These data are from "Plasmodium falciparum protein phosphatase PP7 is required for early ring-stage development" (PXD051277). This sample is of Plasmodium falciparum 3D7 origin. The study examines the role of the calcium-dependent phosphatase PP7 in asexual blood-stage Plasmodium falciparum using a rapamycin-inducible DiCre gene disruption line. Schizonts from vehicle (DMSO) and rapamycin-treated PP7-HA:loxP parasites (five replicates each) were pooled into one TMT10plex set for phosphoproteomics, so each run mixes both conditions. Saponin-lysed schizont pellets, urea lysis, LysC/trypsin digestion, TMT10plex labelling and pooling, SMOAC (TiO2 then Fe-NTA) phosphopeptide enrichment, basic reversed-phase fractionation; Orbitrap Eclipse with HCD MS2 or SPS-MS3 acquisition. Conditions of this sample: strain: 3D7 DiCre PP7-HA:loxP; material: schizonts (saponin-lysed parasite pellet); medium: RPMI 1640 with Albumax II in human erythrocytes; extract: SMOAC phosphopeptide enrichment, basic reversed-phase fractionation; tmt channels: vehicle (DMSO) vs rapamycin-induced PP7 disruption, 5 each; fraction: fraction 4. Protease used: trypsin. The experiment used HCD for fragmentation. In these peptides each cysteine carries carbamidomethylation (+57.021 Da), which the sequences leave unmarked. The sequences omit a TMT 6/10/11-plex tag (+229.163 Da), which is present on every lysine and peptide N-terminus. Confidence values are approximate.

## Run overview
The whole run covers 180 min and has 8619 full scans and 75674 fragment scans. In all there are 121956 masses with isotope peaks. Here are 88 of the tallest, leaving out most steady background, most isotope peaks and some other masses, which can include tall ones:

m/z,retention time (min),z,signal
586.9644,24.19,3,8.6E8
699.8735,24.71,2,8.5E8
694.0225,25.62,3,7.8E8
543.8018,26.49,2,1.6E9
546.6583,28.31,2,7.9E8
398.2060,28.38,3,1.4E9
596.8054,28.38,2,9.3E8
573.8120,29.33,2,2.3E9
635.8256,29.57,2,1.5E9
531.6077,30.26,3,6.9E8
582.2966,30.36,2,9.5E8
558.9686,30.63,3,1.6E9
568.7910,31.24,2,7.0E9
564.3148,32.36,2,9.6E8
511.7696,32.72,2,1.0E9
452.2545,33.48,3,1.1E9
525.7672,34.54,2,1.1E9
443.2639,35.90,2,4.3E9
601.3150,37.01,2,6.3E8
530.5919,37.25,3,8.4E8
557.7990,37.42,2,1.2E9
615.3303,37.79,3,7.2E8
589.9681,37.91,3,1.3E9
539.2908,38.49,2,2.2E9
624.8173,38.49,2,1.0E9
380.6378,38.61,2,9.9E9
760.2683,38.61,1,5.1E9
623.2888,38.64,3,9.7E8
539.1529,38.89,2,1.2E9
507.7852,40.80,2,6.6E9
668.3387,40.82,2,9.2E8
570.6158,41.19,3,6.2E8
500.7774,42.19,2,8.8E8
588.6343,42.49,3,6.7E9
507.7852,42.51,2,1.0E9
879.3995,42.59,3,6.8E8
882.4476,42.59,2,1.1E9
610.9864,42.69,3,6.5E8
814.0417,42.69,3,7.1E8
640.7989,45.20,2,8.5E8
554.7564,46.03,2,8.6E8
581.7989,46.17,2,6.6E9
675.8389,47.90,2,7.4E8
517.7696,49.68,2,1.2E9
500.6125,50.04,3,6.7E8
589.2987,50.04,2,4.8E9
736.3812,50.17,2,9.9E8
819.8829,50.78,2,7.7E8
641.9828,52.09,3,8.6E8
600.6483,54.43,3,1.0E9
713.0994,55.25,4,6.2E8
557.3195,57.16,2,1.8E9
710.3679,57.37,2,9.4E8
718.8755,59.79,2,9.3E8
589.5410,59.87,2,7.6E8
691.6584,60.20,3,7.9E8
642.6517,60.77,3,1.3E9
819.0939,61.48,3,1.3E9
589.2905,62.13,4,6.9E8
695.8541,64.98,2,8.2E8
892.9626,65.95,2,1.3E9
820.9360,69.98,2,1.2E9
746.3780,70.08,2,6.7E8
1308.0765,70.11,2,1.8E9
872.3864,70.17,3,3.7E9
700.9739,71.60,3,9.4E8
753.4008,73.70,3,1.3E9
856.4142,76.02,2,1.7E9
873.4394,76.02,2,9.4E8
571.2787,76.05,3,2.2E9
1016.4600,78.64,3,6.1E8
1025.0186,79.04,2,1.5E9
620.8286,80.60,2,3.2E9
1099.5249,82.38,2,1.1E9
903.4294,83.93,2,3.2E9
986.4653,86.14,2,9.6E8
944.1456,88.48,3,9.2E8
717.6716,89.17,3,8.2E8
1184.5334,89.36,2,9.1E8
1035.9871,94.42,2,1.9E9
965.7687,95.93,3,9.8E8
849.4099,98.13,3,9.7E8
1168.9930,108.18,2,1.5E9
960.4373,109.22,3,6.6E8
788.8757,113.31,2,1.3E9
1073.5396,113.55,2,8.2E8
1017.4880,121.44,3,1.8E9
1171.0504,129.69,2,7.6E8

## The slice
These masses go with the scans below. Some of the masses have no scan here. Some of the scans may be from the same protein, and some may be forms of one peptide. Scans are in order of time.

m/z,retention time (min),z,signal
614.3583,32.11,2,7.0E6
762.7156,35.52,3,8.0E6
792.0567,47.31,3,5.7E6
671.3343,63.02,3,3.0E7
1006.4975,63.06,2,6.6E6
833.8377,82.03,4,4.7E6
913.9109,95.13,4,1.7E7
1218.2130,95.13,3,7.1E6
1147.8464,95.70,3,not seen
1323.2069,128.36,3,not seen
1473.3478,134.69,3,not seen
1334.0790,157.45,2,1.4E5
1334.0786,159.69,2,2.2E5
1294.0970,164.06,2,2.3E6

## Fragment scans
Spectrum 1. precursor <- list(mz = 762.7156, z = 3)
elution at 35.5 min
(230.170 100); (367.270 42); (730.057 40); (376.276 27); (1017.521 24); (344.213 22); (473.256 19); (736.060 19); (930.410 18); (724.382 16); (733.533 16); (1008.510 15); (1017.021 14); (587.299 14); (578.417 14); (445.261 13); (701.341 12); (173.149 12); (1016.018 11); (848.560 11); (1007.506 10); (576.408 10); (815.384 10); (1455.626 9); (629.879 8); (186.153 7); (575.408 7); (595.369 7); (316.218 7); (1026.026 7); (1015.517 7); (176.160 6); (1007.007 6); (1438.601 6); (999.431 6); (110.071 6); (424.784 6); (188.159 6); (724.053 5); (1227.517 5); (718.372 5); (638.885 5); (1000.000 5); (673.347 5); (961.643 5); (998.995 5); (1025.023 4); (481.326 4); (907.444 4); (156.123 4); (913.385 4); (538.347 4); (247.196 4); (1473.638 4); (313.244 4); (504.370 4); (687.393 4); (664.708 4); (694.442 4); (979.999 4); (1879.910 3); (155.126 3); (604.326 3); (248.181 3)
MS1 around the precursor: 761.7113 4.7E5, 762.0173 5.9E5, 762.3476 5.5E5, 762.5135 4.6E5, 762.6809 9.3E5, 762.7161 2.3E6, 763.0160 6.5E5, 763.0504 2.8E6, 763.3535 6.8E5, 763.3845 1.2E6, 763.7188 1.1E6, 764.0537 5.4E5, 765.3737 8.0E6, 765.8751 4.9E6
Peak assignments:
| m/z | ion |
|---|---|
| 230.17 | tag ion |
| 316.22 | a1+ |
| 344.21 | b1+ |
| 367.27 | y2++ |
| 376.28 | y1+ |
| 424.78 | y3++ |
| 445.26 | a2+ |
| 473.26 | b2+ |
| 481.33 | y4++ |
| 538.35 | y5++ |
| 587.30 | b3+ |
| 595.37 | y6++ |
| 629.88 | y7-H3PO4++ |
| 673.35 | a4+ |
| 687.39 | y8-H3PO4++ |
| 701.34 | b4+ |
| 730.06 | parent-H3PO4+++ |
| 733.53 | y2+ |
| 815.38 | b5+ |
| 848.56 | y3+ |
| 907.44 | y11++ |
| 913.39 | b6-NH3+ |
| 930.41 | b6+ |
| 961.64 | y4+ |
| 999.43 | b7-H3PO4+ |
| 1227.52 | b9-H3PO4+ |
| 1455.63 | b11-H3PO4+ |
Sequence: NENNNDS[Phospho]NNIDKK
Assignment confidence: very strong
Runners-up: none

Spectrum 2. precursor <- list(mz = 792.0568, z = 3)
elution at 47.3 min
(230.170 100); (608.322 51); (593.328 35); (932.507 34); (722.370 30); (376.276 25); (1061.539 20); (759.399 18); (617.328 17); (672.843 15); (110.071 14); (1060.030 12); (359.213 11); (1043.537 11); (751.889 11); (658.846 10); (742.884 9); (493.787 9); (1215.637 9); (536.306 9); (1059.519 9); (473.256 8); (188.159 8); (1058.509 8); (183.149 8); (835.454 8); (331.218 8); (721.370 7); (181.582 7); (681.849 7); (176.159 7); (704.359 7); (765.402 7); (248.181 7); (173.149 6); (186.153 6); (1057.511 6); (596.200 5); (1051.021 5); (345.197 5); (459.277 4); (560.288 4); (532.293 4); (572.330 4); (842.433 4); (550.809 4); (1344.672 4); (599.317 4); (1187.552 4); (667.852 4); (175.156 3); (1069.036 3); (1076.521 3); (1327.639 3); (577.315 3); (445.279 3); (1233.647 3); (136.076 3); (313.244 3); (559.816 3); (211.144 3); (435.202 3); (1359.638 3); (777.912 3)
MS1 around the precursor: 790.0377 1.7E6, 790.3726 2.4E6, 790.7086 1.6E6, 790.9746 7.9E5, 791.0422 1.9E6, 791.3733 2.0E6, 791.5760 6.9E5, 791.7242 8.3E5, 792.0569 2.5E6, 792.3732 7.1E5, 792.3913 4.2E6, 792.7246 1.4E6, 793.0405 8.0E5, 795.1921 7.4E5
Peak assignments:
| m/z | ion |
|---|---|
| 183.15 | internal PI-CO |
| 211.14 | internal PI |
| 230.17 | tag ion |
| 331.22 | a1+ |
| 359.21 | b1+ |
| 376.28 | y1+ |
| 459.28 | b4++ |
| 473.26 | b2+ |
| 493.79 | b5-H3PO4++ |
| 532.29 | a3+ |
| 536.31 | y2+ |
| 550.81 | b6-H3PO4++ |
| 560.29 | b3+ |
| 593.33 | y3+ |
| 608.32 | b7-H3PO4++ |
| 672.84 | b8-H3PO4++ |
| 704.36 | y4-H2O+ |
| 721.37 | b9-H3PO4++ |
| 722.37 | y4+ |
| 759.40 | parent-H3PO4+++ |
| 777.91 | b10-H3PO4++ |
| 835.45 | y5+ |
| 842.43 | b11-H3PO4++ |
| 932.51 | y6+ |
| 1043.54 | y7-H2O+ |
| 1215.64 | b7-H3PO4+ |
| 1344.67 | b8-H3PO4+ |
| 1359.64 | y10-H3PO4+ |
Sequence: ENSKS[Phospho]NDEPIEGCK
Assignment confidence: very strong
Runners-up: none

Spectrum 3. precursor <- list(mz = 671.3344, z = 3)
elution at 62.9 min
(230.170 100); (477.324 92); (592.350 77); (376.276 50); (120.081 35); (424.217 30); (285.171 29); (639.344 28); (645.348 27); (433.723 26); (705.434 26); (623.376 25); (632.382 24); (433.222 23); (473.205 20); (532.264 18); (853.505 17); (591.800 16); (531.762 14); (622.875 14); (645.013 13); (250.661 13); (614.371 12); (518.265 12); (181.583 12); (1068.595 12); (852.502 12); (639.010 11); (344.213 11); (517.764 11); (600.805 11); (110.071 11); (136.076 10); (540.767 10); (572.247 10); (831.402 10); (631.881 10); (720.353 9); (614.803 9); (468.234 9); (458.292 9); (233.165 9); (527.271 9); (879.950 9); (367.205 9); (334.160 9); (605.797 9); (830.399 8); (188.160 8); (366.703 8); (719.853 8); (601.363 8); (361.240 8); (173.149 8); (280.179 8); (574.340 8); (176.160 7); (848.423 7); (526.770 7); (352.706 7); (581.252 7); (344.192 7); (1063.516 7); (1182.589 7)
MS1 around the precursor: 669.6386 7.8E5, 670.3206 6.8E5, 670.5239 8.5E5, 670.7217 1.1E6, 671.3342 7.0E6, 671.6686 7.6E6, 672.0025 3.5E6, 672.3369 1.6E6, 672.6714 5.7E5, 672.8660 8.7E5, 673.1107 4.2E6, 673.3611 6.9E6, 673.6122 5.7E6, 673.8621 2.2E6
Peak assignments:
| m/z | ion |
|---|---|
| 120.08 | immonium F |
| 136.08 | immonium Y |
| 230.17 | tag ion |
| 250.66 | b2++ |
| 285.17 | b3-H3PO4++ |
| 334.16 | b3++ |
| 344.21 | b1+ |
| 366.70 | b4-H3PO4++ |
| 376.28 | y1+ |
| 424.22 | b5-H3PO4++ |
| 473.21 | b5++ |
| 477.32 | y2+ |
| 531.76 | b7-H3PO4++ |
| 532.26 | b7-H3PO4++ iso1 |
| 574.34 | y3-H2O+ |
| 592.35 | y3+ |
| 705.43 | y4+ |
| 852.50 | y5+ |
Sequence: NRS[Phospho]YDSQFIDTK
Assignment confidence: very strong
Runners-up: none

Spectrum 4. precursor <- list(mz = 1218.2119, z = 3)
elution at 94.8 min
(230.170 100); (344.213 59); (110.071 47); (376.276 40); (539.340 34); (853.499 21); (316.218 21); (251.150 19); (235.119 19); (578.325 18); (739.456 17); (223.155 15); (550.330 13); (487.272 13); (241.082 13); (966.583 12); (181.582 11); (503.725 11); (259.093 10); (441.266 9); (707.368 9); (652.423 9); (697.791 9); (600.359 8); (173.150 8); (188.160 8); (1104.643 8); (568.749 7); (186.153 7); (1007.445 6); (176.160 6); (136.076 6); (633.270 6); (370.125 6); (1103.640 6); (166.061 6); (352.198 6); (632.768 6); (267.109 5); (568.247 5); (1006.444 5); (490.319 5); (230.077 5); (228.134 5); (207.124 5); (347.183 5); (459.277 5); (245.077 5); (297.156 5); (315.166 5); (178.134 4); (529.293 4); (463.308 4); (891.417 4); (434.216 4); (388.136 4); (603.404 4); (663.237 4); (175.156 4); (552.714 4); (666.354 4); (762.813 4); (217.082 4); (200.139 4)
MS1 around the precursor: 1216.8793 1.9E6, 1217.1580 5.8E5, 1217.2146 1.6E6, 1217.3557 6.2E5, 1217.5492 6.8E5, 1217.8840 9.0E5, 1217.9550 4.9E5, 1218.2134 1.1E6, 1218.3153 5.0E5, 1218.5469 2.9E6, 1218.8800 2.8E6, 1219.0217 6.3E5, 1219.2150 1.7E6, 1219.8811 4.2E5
Peak assignments:
| m/z | ion |
|---|---|
| 110.07 | immonium H |
| 136.08 | immonium Y |
| 200.14 | internal NI-CO |
| 207.12 | internal PH-CO |
| 217.08 | internal DT |
| 223.16 | internal LH-CO |
| 228.13 | internal NI |
| 230.08 | internal DN |
| 230.17 | tag ion |
| 235.12 | internal PH |
| 241.08 | internal EE-H2O |
| 245.08 | internal DE |
| 251.15 | internal LH |
| 259.09 | internal EE |
| 267.11 | internal HE |
| 297.16 | internal LNS-H2O |
| 315.17 | internal LNS |
| 316.22 | a1+ |
| 344.21 | b1+ |
| 352.20 | internal TLH |
| 370.13 | internal EEE-H2O |
| 376.28 | y1+ |
| 388.14 | internal EEE |
| 441.27 | b2+ |
| 503.73 | b7-H3PO4++ |
| 539.34 | y2+ |
| 550.33 | a3+ |
| 552.71 | b7++ |
| 568.25 | b8-H3PO4++ |
| 568.75 | b8-H3PO4++ iso1 |
| 578.33 | b3+ |
| 600.36 | y8-NH3++ |
| 632.77 | b9-H3PO4++ |
| 633.27 | b9-H3PO4++ iso1 |
| 652.42 | y3+ |
| 707.37 | b4+ |
| 739.46 | y4+ |
| 853.50 | y5+ |
| 891.42 | b6-H3PO4+ |
| 966.58 | y6+ |
| 1006.44 | b7-H3PO4+ |
| 1007.45 | b7-H3PO4+ iso1 |
| 1103.64 | y7+ |
| 1104.64 | y7+ iso1 |
Sequence: NPHES[Phospho]DDEEEEEEDNIDTLHLNSIYK
Assignment confidence: very strong
Runners-up: none

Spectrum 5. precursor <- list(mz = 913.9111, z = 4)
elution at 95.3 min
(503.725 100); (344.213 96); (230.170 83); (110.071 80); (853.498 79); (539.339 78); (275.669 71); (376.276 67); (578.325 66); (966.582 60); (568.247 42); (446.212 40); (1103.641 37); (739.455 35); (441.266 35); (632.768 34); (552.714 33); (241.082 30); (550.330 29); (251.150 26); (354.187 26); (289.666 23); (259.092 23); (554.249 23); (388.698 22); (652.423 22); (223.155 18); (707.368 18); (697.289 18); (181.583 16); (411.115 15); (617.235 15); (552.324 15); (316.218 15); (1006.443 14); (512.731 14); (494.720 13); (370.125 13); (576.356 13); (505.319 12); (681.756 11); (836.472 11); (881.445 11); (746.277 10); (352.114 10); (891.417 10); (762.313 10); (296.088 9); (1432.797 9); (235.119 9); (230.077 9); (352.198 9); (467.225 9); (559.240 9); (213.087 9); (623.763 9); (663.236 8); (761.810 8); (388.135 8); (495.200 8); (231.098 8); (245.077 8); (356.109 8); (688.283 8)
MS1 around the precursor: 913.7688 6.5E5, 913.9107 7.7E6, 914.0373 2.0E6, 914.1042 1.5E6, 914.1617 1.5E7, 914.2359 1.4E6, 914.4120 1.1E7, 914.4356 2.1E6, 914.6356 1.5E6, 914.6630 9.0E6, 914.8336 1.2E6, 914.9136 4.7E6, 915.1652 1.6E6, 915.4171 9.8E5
Same neutral mass as scan 4, in a different charge state. Recurring here: that scan's b7++, y1+, y2+, y3+, y4+, y5+, y6+ and y7+.
Peak assignments:
| m/z | ion |
|---|---|
| 110.07 | immonium H |
| 223.16 | internal LH-CO |
| 230.08 | internal DN |
| 230.17 | tag ion |
| 231.10 | internal EE-CO |
| 235.12 | internal PH |
| 241.08 | internal EE-H2O |
| 245.08 | internal DE |
| 251.15 | internal LH |
| 259.09 | internal EE |
| 289.67 | b3++ |
| 316.22 | a1+ |
| 344.21 | b1+ |
| 352.20 | internal TLH |
| 354.19 | b4++ |
| 370.13 | internal EEE-H2O |
| 376.28 | y1+ |
| 388.14 | internal EEE |
| 388.70 | b5-H3PO4++ |
| 441.27 | b2+ |
| 446.21 | b6-H3PO4++ |
| 467.23 | internal DTLH |
| 495.20 | b6++ |
| 503.73 | b7-H3PO4++ |
| 539.34 | y2+ |
| 550.33 | a3+ |
| 552.32 | y7++ |
| 552.71 | b7++ |
| 568.25 | b8-H3PO4++ |
| 578.33 | b3+ |
| 617.24 | b8++ |
| 632.77 | b9-H3PO4++ |
| 652.42 | y3+ |
| 681.76 | b9++ |
| 697.29 | b10-H3PO4++ |
| 707.37 | b4+ |
| 739.46 | y4+ |
| 746.28 | b10++ |
| 761.81 | b11-H3PO4++ |
| 762.31 | b11-H3PO4++ iso1 |
| 836.47 | y5-NH3+ |
| 853.50 | y5+ |
| 891.42 | b6-H3PO4+ |
| 966.58 | y6+ |
| 1006.44 | b7-H3PO4+ |
| 1103.64 | y7+ |
| 1432.80 | y10+ |
Sequence: NPHES[Phospho]DDEEEEEEDNIDTLHLNSIYK
Assignment confidence: very strong
Runners-up: none

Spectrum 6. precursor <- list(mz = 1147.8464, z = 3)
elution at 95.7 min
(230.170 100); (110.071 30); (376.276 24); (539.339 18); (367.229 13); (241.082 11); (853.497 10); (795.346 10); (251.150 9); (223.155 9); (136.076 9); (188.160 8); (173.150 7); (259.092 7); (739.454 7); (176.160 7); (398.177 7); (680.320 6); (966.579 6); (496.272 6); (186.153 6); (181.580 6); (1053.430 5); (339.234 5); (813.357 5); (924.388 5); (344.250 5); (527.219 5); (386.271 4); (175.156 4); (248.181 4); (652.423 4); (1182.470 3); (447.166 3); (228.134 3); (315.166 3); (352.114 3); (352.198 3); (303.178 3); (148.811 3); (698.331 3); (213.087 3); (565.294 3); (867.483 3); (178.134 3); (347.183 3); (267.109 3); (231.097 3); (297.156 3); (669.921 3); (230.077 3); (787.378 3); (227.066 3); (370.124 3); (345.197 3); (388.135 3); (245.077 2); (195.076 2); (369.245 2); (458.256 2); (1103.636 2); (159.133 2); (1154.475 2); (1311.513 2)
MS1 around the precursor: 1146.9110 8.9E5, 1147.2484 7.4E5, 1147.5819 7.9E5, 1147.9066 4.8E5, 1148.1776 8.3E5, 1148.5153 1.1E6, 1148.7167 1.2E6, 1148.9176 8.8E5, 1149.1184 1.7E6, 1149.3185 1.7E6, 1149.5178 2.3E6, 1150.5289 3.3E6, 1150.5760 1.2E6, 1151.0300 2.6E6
Compared with scan 4, the neutral mass is about 211.10 Da lighter. The peaks in common include that scan's y1+, y2+, y3+, y4+, y5+, y6+ and y7+. Moved by the same mass, divided by the ion's charge: that scan's b3+ to 367.23 (b1+ here), b4+ to 496.27 (b2+ here), b7++ to 447.17 (b5++ here).
Peak assignments:
| m/z | ion |
|---|---|
| 110.07 | immonium H |
| 136.08 | immonium Y |
| 223.16 | internal LH-CO |
| 227.07 | internal DE-H2O |
| 228.13 | internal NI |
| 230.08 | internal DN |
| 230.17 | tag ion |
| 231.10 | internal EE-CO |
| 241.08 | internal EE-H2O |
| 245.08 | internal DE |
| 251.15 | internal LH |
| 259.09 | internal EE |
| 297.16 | internal LNS-H2O |
| 315.17 | internal LNS |
| 339.23 | a1+ |
| 352.20 | internal TLH |
| 367.23 | b1+ |
| 370.12 | internal EEE-H2O |
| 376.28 | y1+ |
| 388.14 | internal EEE |
| 398.18 | b5-H3PO4++ |
| 447.17 | b5++ |
| 496.27 | b2+ |
| 527.22 | b7-H3PO4++ |
| 539.34 | y2+ |
| 565.29 | b3-H3PO4+ |
| 652.42 | y3+ |
| 680.32 | b4-H3PO4+ |
| 739.45 | y4+ |
| 795.35 | b5-H3PO4+ |
| 853.50 | y5+ |
| 924.39 | b6-H3PO4+ |
| 966.58 | y6+ |
| 1053.43 | b7-H3PO4+ |
| 1103.64 | y7+ |
| 1182.47 | b8-H3PO4+ |
| 1311.51 | b9-H3PO4+ |
Sequence: HES[Phospho]DDEEEEEEDNIDTLHLNSIYK
Assignment confidence: very strong
Runners-up: none

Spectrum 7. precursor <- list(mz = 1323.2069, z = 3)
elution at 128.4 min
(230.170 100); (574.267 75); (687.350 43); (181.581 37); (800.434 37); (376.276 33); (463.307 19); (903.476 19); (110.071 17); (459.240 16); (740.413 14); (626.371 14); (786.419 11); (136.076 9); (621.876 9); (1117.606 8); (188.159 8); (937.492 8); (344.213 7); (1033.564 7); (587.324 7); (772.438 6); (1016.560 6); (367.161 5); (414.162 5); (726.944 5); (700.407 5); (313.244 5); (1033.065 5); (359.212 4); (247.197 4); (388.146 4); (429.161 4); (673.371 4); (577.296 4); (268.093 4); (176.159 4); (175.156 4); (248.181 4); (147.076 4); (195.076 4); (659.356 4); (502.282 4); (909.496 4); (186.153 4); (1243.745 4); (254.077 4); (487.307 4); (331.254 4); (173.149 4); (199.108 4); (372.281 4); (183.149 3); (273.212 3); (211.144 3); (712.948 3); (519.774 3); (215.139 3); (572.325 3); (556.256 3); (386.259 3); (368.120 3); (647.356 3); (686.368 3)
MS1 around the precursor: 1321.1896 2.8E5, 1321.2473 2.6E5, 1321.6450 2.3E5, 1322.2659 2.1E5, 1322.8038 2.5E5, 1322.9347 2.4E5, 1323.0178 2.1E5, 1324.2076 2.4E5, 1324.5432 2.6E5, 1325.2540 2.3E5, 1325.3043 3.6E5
Peak assignments:
| m/z | ion |
|---|---|
| 110.07 | immonium H |
| 136.08 | immonium Y |
| 215.14 | internal LT |
| 230.17 | tag ion |
| 344.21 | b1+ |
| 376.28 | y1+ |
| 459.24 | b2+ |
| 463.31 | y2+ |
| 519.77 | b7++ |
| 556.26 | b3-H2O+ |
| 574.27 | b3+ |
| 626.37 | y3+ |
| 659.36 | a4+ |
| 687.35 | b4+ |
| 740.41 | y4+ |
| 772.44 | a5+ |
| 800.43 | b5+ |
| 903.48 | y5+ |
| 909.50 | a6+ |
| 937.49 | b6+ |
| 1016.56 | y6+ |
| 1117.61 | y7+ |
Sequence: NDDIIHTNCSS[Phospho]YENS[Phospho]DSS[Phospho]DNLTLYNYSK
Assignment confidence: very weak
Runners-up: NDDIIHTNCS[Phospho]SYENS[Phospho]DSS[Phospho]DNLTLYNYSK, very weak; NDDIIHTNCSS[Phospho]YENS[Phospho]DS[Phospho]SDNLTLYNYSK, very weak; NDDIIHTNCSS[Phospho]YENSDS[Phospho]S[Phospho]DNLTLYNYSK, very weak
Too few site-determining ions to place the modification firmly.

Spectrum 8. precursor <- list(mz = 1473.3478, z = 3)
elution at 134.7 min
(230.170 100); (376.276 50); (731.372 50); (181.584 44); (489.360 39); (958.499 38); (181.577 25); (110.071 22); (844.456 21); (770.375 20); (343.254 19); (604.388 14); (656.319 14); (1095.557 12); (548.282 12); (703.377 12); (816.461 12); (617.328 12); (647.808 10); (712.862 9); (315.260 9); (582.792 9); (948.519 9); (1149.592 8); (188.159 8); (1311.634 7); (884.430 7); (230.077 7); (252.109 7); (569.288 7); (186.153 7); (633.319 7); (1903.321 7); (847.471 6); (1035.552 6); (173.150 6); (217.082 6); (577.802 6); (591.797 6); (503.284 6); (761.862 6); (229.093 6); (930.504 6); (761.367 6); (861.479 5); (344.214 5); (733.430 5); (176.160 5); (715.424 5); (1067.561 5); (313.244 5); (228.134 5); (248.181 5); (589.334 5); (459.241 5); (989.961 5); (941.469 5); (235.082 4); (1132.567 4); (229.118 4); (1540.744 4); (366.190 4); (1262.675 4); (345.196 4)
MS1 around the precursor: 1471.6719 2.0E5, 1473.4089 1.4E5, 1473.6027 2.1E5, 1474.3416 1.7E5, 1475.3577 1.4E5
Peak assignments:
| m/z | ion |
|---|---|
| 110.07 | immonium H |
| 217.08 | internal SE |
| 228.13 | internal NI |
| 229.09 | internal NN |
| 229.12 | internal ID |
| 230.08 | internal DN |
| 230.17 | tag ion |
| 252.11 | internal NH |
| 315.26 | a1+ |
| 343.25 | b1+ |
| 376.28 | y1+ |
| 489.36 | y2+ |
| 503.28 | b2+ |
| 548.28 | b7++ |
| 582.79 | b8-H2O++ |
| 589.33 | a3+ |
| 591.80 | b8++ |
| 604.39 | y3+ |
| 617.33 | b3+ |
| 647.81 | b9-NH3++ |
| 656.32 | b9++ |
| 703.38 | a4+ |
| 712.86 | b10++ |
| 715.42 | y4-H2O+ |
| 731.37 | b4+ |
| 733.43 | y4+ |
| 761.37 | b11-H2O++ |
| 761.86 | b11-NH3++ |
| 770.38 | b11++ |
| 816.46 | a5+ |
| 844.46 | b5+ |
| 847.47 | y5+ |
| 884.43 | b13++ |
| 930.50 | y6-H2O+ |
| 948.52 | y6+ |
| 958.50 | b6+ |
| 989.96 | b15-NH3++ |
| 1035.55 | y7+ |
| 1067.56 | a7+ |
| 1095.56 | b7+ |
| 1132.57 | y8-NH3+ |
| 1149.59 | y8+ |
| 1262.68 | y9+ |
| 1311.63 | b9+ |
Sequence: LCNNINHSEIDIDNNLIM[Oxidation]S[Phospho]DENDFINSTNEDIK
Assignment confidence: very strong
Runners-up: none

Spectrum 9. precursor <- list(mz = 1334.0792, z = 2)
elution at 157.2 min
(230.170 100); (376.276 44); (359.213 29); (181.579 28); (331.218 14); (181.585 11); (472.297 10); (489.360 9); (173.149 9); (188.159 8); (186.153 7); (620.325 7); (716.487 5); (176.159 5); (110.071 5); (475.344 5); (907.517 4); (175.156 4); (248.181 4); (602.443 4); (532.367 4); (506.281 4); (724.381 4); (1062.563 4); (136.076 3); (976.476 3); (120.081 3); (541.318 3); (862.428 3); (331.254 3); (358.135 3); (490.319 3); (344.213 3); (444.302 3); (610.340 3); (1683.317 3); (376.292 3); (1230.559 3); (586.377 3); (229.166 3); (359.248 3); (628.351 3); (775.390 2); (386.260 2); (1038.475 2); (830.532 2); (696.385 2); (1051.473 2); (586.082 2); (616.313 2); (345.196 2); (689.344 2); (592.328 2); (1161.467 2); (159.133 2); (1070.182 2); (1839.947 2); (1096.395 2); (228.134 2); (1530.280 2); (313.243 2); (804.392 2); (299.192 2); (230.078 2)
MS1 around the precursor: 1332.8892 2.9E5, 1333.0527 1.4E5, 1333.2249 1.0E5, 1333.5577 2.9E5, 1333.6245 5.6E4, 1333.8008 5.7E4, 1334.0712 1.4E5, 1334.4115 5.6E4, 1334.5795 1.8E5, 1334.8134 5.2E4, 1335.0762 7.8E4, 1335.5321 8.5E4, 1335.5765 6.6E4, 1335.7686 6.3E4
Peak assignments:
| m/z | ion |
|---|---|
| 230.17 | tag ion |
| 331.22 | a1+ |
| 358.14 | internal NEN |
| 359.21 | b1+ |
| 359.25 | y1-NH3+ |
| 376.28 | y1+ |
| 444.30 | a2+ |
| 472.30 | b2+ |
| 489.36 | y2+ |
| 541.32 | b3-H3PO4+ |
| 602.44 | y3+ |
| 716.49 | y4+ |
| 830.53 | y5+ |
Sequence: ELS[Phospho]S[Phospho]NS[Phospho]S[Phospho]NILNENNLIK
Assignment confidence: very weak
Runners-up: none

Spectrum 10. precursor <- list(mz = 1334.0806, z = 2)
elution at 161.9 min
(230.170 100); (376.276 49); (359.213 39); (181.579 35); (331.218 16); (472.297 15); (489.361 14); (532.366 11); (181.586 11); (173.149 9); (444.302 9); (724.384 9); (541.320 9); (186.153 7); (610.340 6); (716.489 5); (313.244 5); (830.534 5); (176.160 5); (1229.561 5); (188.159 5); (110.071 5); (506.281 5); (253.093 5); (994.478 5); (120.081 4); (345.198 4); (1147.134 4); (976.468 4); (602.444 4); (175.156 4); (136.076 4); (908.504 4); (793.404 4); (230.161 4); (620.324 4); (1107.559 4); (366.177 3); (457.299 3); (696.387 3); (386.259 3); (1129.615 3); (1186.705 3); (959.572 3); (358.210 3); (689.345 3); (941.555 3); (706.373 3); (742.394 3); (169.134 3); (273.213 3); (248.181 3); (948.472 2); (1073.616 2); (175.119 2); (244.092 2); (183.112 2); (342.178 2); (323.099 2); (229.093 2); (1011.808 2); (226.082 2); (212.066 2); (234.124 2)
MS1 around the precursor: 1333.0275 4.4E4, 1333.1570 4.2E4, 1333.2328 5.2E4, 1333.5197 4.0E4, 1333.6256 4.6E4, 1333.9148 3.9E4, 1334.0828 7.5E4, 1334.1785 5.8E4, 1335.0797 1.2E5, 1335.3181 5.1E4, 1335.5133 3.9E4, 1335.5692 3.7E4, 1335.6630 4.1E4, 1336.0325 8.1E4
Peak assignments:
| m/z | ion |
|---|---|
| 230.17 | tag ion |
| 331.22 | a1+ |
| 342.18 | internal NNL |
| 359.21 | b1+ |
| 376.28 | y1+ |
| 444.30 | a2+ |
| 472.30 | b2+ |
| 489.36 | y2+ |
| 541.32 | b3-H3PO4+ |
| 602.44 | y3+ |
| 716.49 | y4+ |
| 830.53 | y5+ |
| 941.56 | y6-H2O+ |
| 959.57 | y6+ |
| 1073.62 | y7+ |
| 1186.71 | y8+ |
Sequence: ELS[Phospho]S[Phospho]NS[Phospho]S[Phospho]NILNENNLIK
Assignment confidence: moderate
Runners-up: none

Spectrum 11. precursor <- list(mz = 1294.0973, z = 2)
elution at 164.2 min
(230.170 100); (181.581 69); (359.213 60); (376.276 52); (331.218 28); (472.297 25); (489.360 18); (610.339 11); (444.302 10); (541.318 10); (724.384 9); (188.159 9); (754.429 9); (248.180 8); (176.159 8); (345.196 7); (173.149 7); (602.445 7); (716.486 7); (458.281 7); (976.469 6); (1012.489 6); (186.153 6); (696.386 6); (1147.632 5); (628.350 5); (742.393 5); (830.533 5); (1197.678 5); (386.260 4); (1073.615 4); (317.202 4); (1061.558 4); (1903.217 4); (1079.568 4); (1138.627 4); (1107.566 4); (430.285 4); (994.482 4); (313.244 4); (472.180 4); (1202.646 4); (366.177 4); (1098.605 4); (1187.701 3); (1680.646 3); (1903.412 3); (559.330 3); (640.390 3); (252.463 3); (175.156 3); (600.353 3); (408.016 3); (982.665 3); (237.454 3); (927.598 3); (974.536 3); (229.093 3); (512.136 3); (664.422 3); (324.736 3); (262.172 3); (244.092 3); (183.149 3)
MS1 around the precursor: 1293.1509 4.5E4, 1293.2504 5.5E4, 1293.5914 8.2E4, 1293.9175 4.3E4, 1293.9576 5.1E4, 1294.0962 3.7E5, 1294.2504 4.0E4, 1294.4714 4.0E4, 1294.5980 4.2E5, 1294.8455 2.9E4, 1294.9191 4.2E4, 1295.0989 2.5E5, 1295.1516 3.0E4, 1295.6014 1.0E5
Peak assignments:
| m/z | ion |
|---|---|
| 230.17 | tag ion |
| 331.22 | a1+ |
| 359.21 | b1+ |
| 376.28 | y1+ |
| 444.30 | a2+ |
| 472.18 | internal NENN |
| 472.30 | b2+ |
| 489.36 | y2+ |
| 541.32 | b3-H2O+ |
| 559.33 | b3+ |
| 602.45 | y3+ |
| 628.35 | b4-H3PO4+ |
| 716.49 | y4+ |
| 742.39 | b5-H3PO4+ |
| 830.53 | y5+ |
| 1073.62 | y7+ |
Sequence: ELSS[Phospho]NS[Phospho]S[Phospho]NILNENNLIK
Assignment confidence: strong
Runners-up: none

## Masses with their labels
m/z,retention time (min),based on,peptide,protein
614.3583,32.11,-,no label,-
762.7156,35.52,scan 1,NENNNDS[Phospho]NNIDKK,riboflavin kinase (Q8IDB3)
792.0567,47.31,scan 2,ENSKS[Phospho]NDEPIEGCK,Uncharacterized protein (Q8IB43)
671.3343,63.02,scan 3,NRS[Phospho]YDSQFIDTK,Uncharacterized protein (Q8IB43)
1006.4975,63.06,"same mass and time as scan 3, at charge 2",NRS[Phospho]YDSQFIDTK,Uncharacterized protein (Q8IB43)
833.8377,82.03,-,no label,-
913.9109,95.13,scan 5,NPHES[Phospho]DDEEEEEEDNIDTLHLNSIYK,Uncharacterized protein (Q8IB43)
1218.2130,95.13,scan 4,NPHES[Phospho]DDEEEEEEDNIDTLHLNSIYK,Uncharacterized protein (Q8IB43)
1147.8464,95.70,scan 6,HES[Phospho]DDEEEEEEDNIDTLHLNSIYK,Uncharacterized protein (Q8IB43)
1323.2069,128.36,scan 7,NDDIIHTNCSS[Phospho]YENS[Phospho]DSS[Phospho]DNLTLYNYSK (only a guess),"Uncharacterized protein (Q8IB43), if the peptide is right"
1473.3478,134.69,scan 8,LCNNINHSEIDIDNNLIM[Oxidation]S[Phospho]DENDFINSTNEDIK,riboflavin kinase (Q8IDB3)
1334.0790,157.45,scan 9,ELS[Phospho]S[Phospho]NS[Phospho]S[Phospho]NILNENNLIK (only a guess),"Uncharacterized protein (Q8IB43), if the peptide is right"
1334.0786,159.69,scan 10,ELS[Phospho]S[Phospho]NS[Phospho]S[Phospho]NILNENNLIK (uncertain),"Uncharacterized protein (Q8IB43), if the peptide is right"
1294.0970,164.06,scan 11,ELSS[Phospho]NS[Phospho]S[Phospho]NILNENNLIK,Uncharacterized protein (Q8IB43)

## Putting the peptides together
- Scans 1 and 8: 2 peptides of riboflavin kinase (PF3D7_1359100, Q8IDB3). These scans cover residues 282-314 and 487-499 of its 707 residues.
- Scans 2, 3, 4, 5, 6 and 11: 5 peptides of Uncharacterized protein (PF3D7_0820900, Q8IB43). These scans cover residues 376-387, 742-755, 910-935 and 1387-1403 of its 1576 residues. Scans 7, 9 and 10 may belong here too.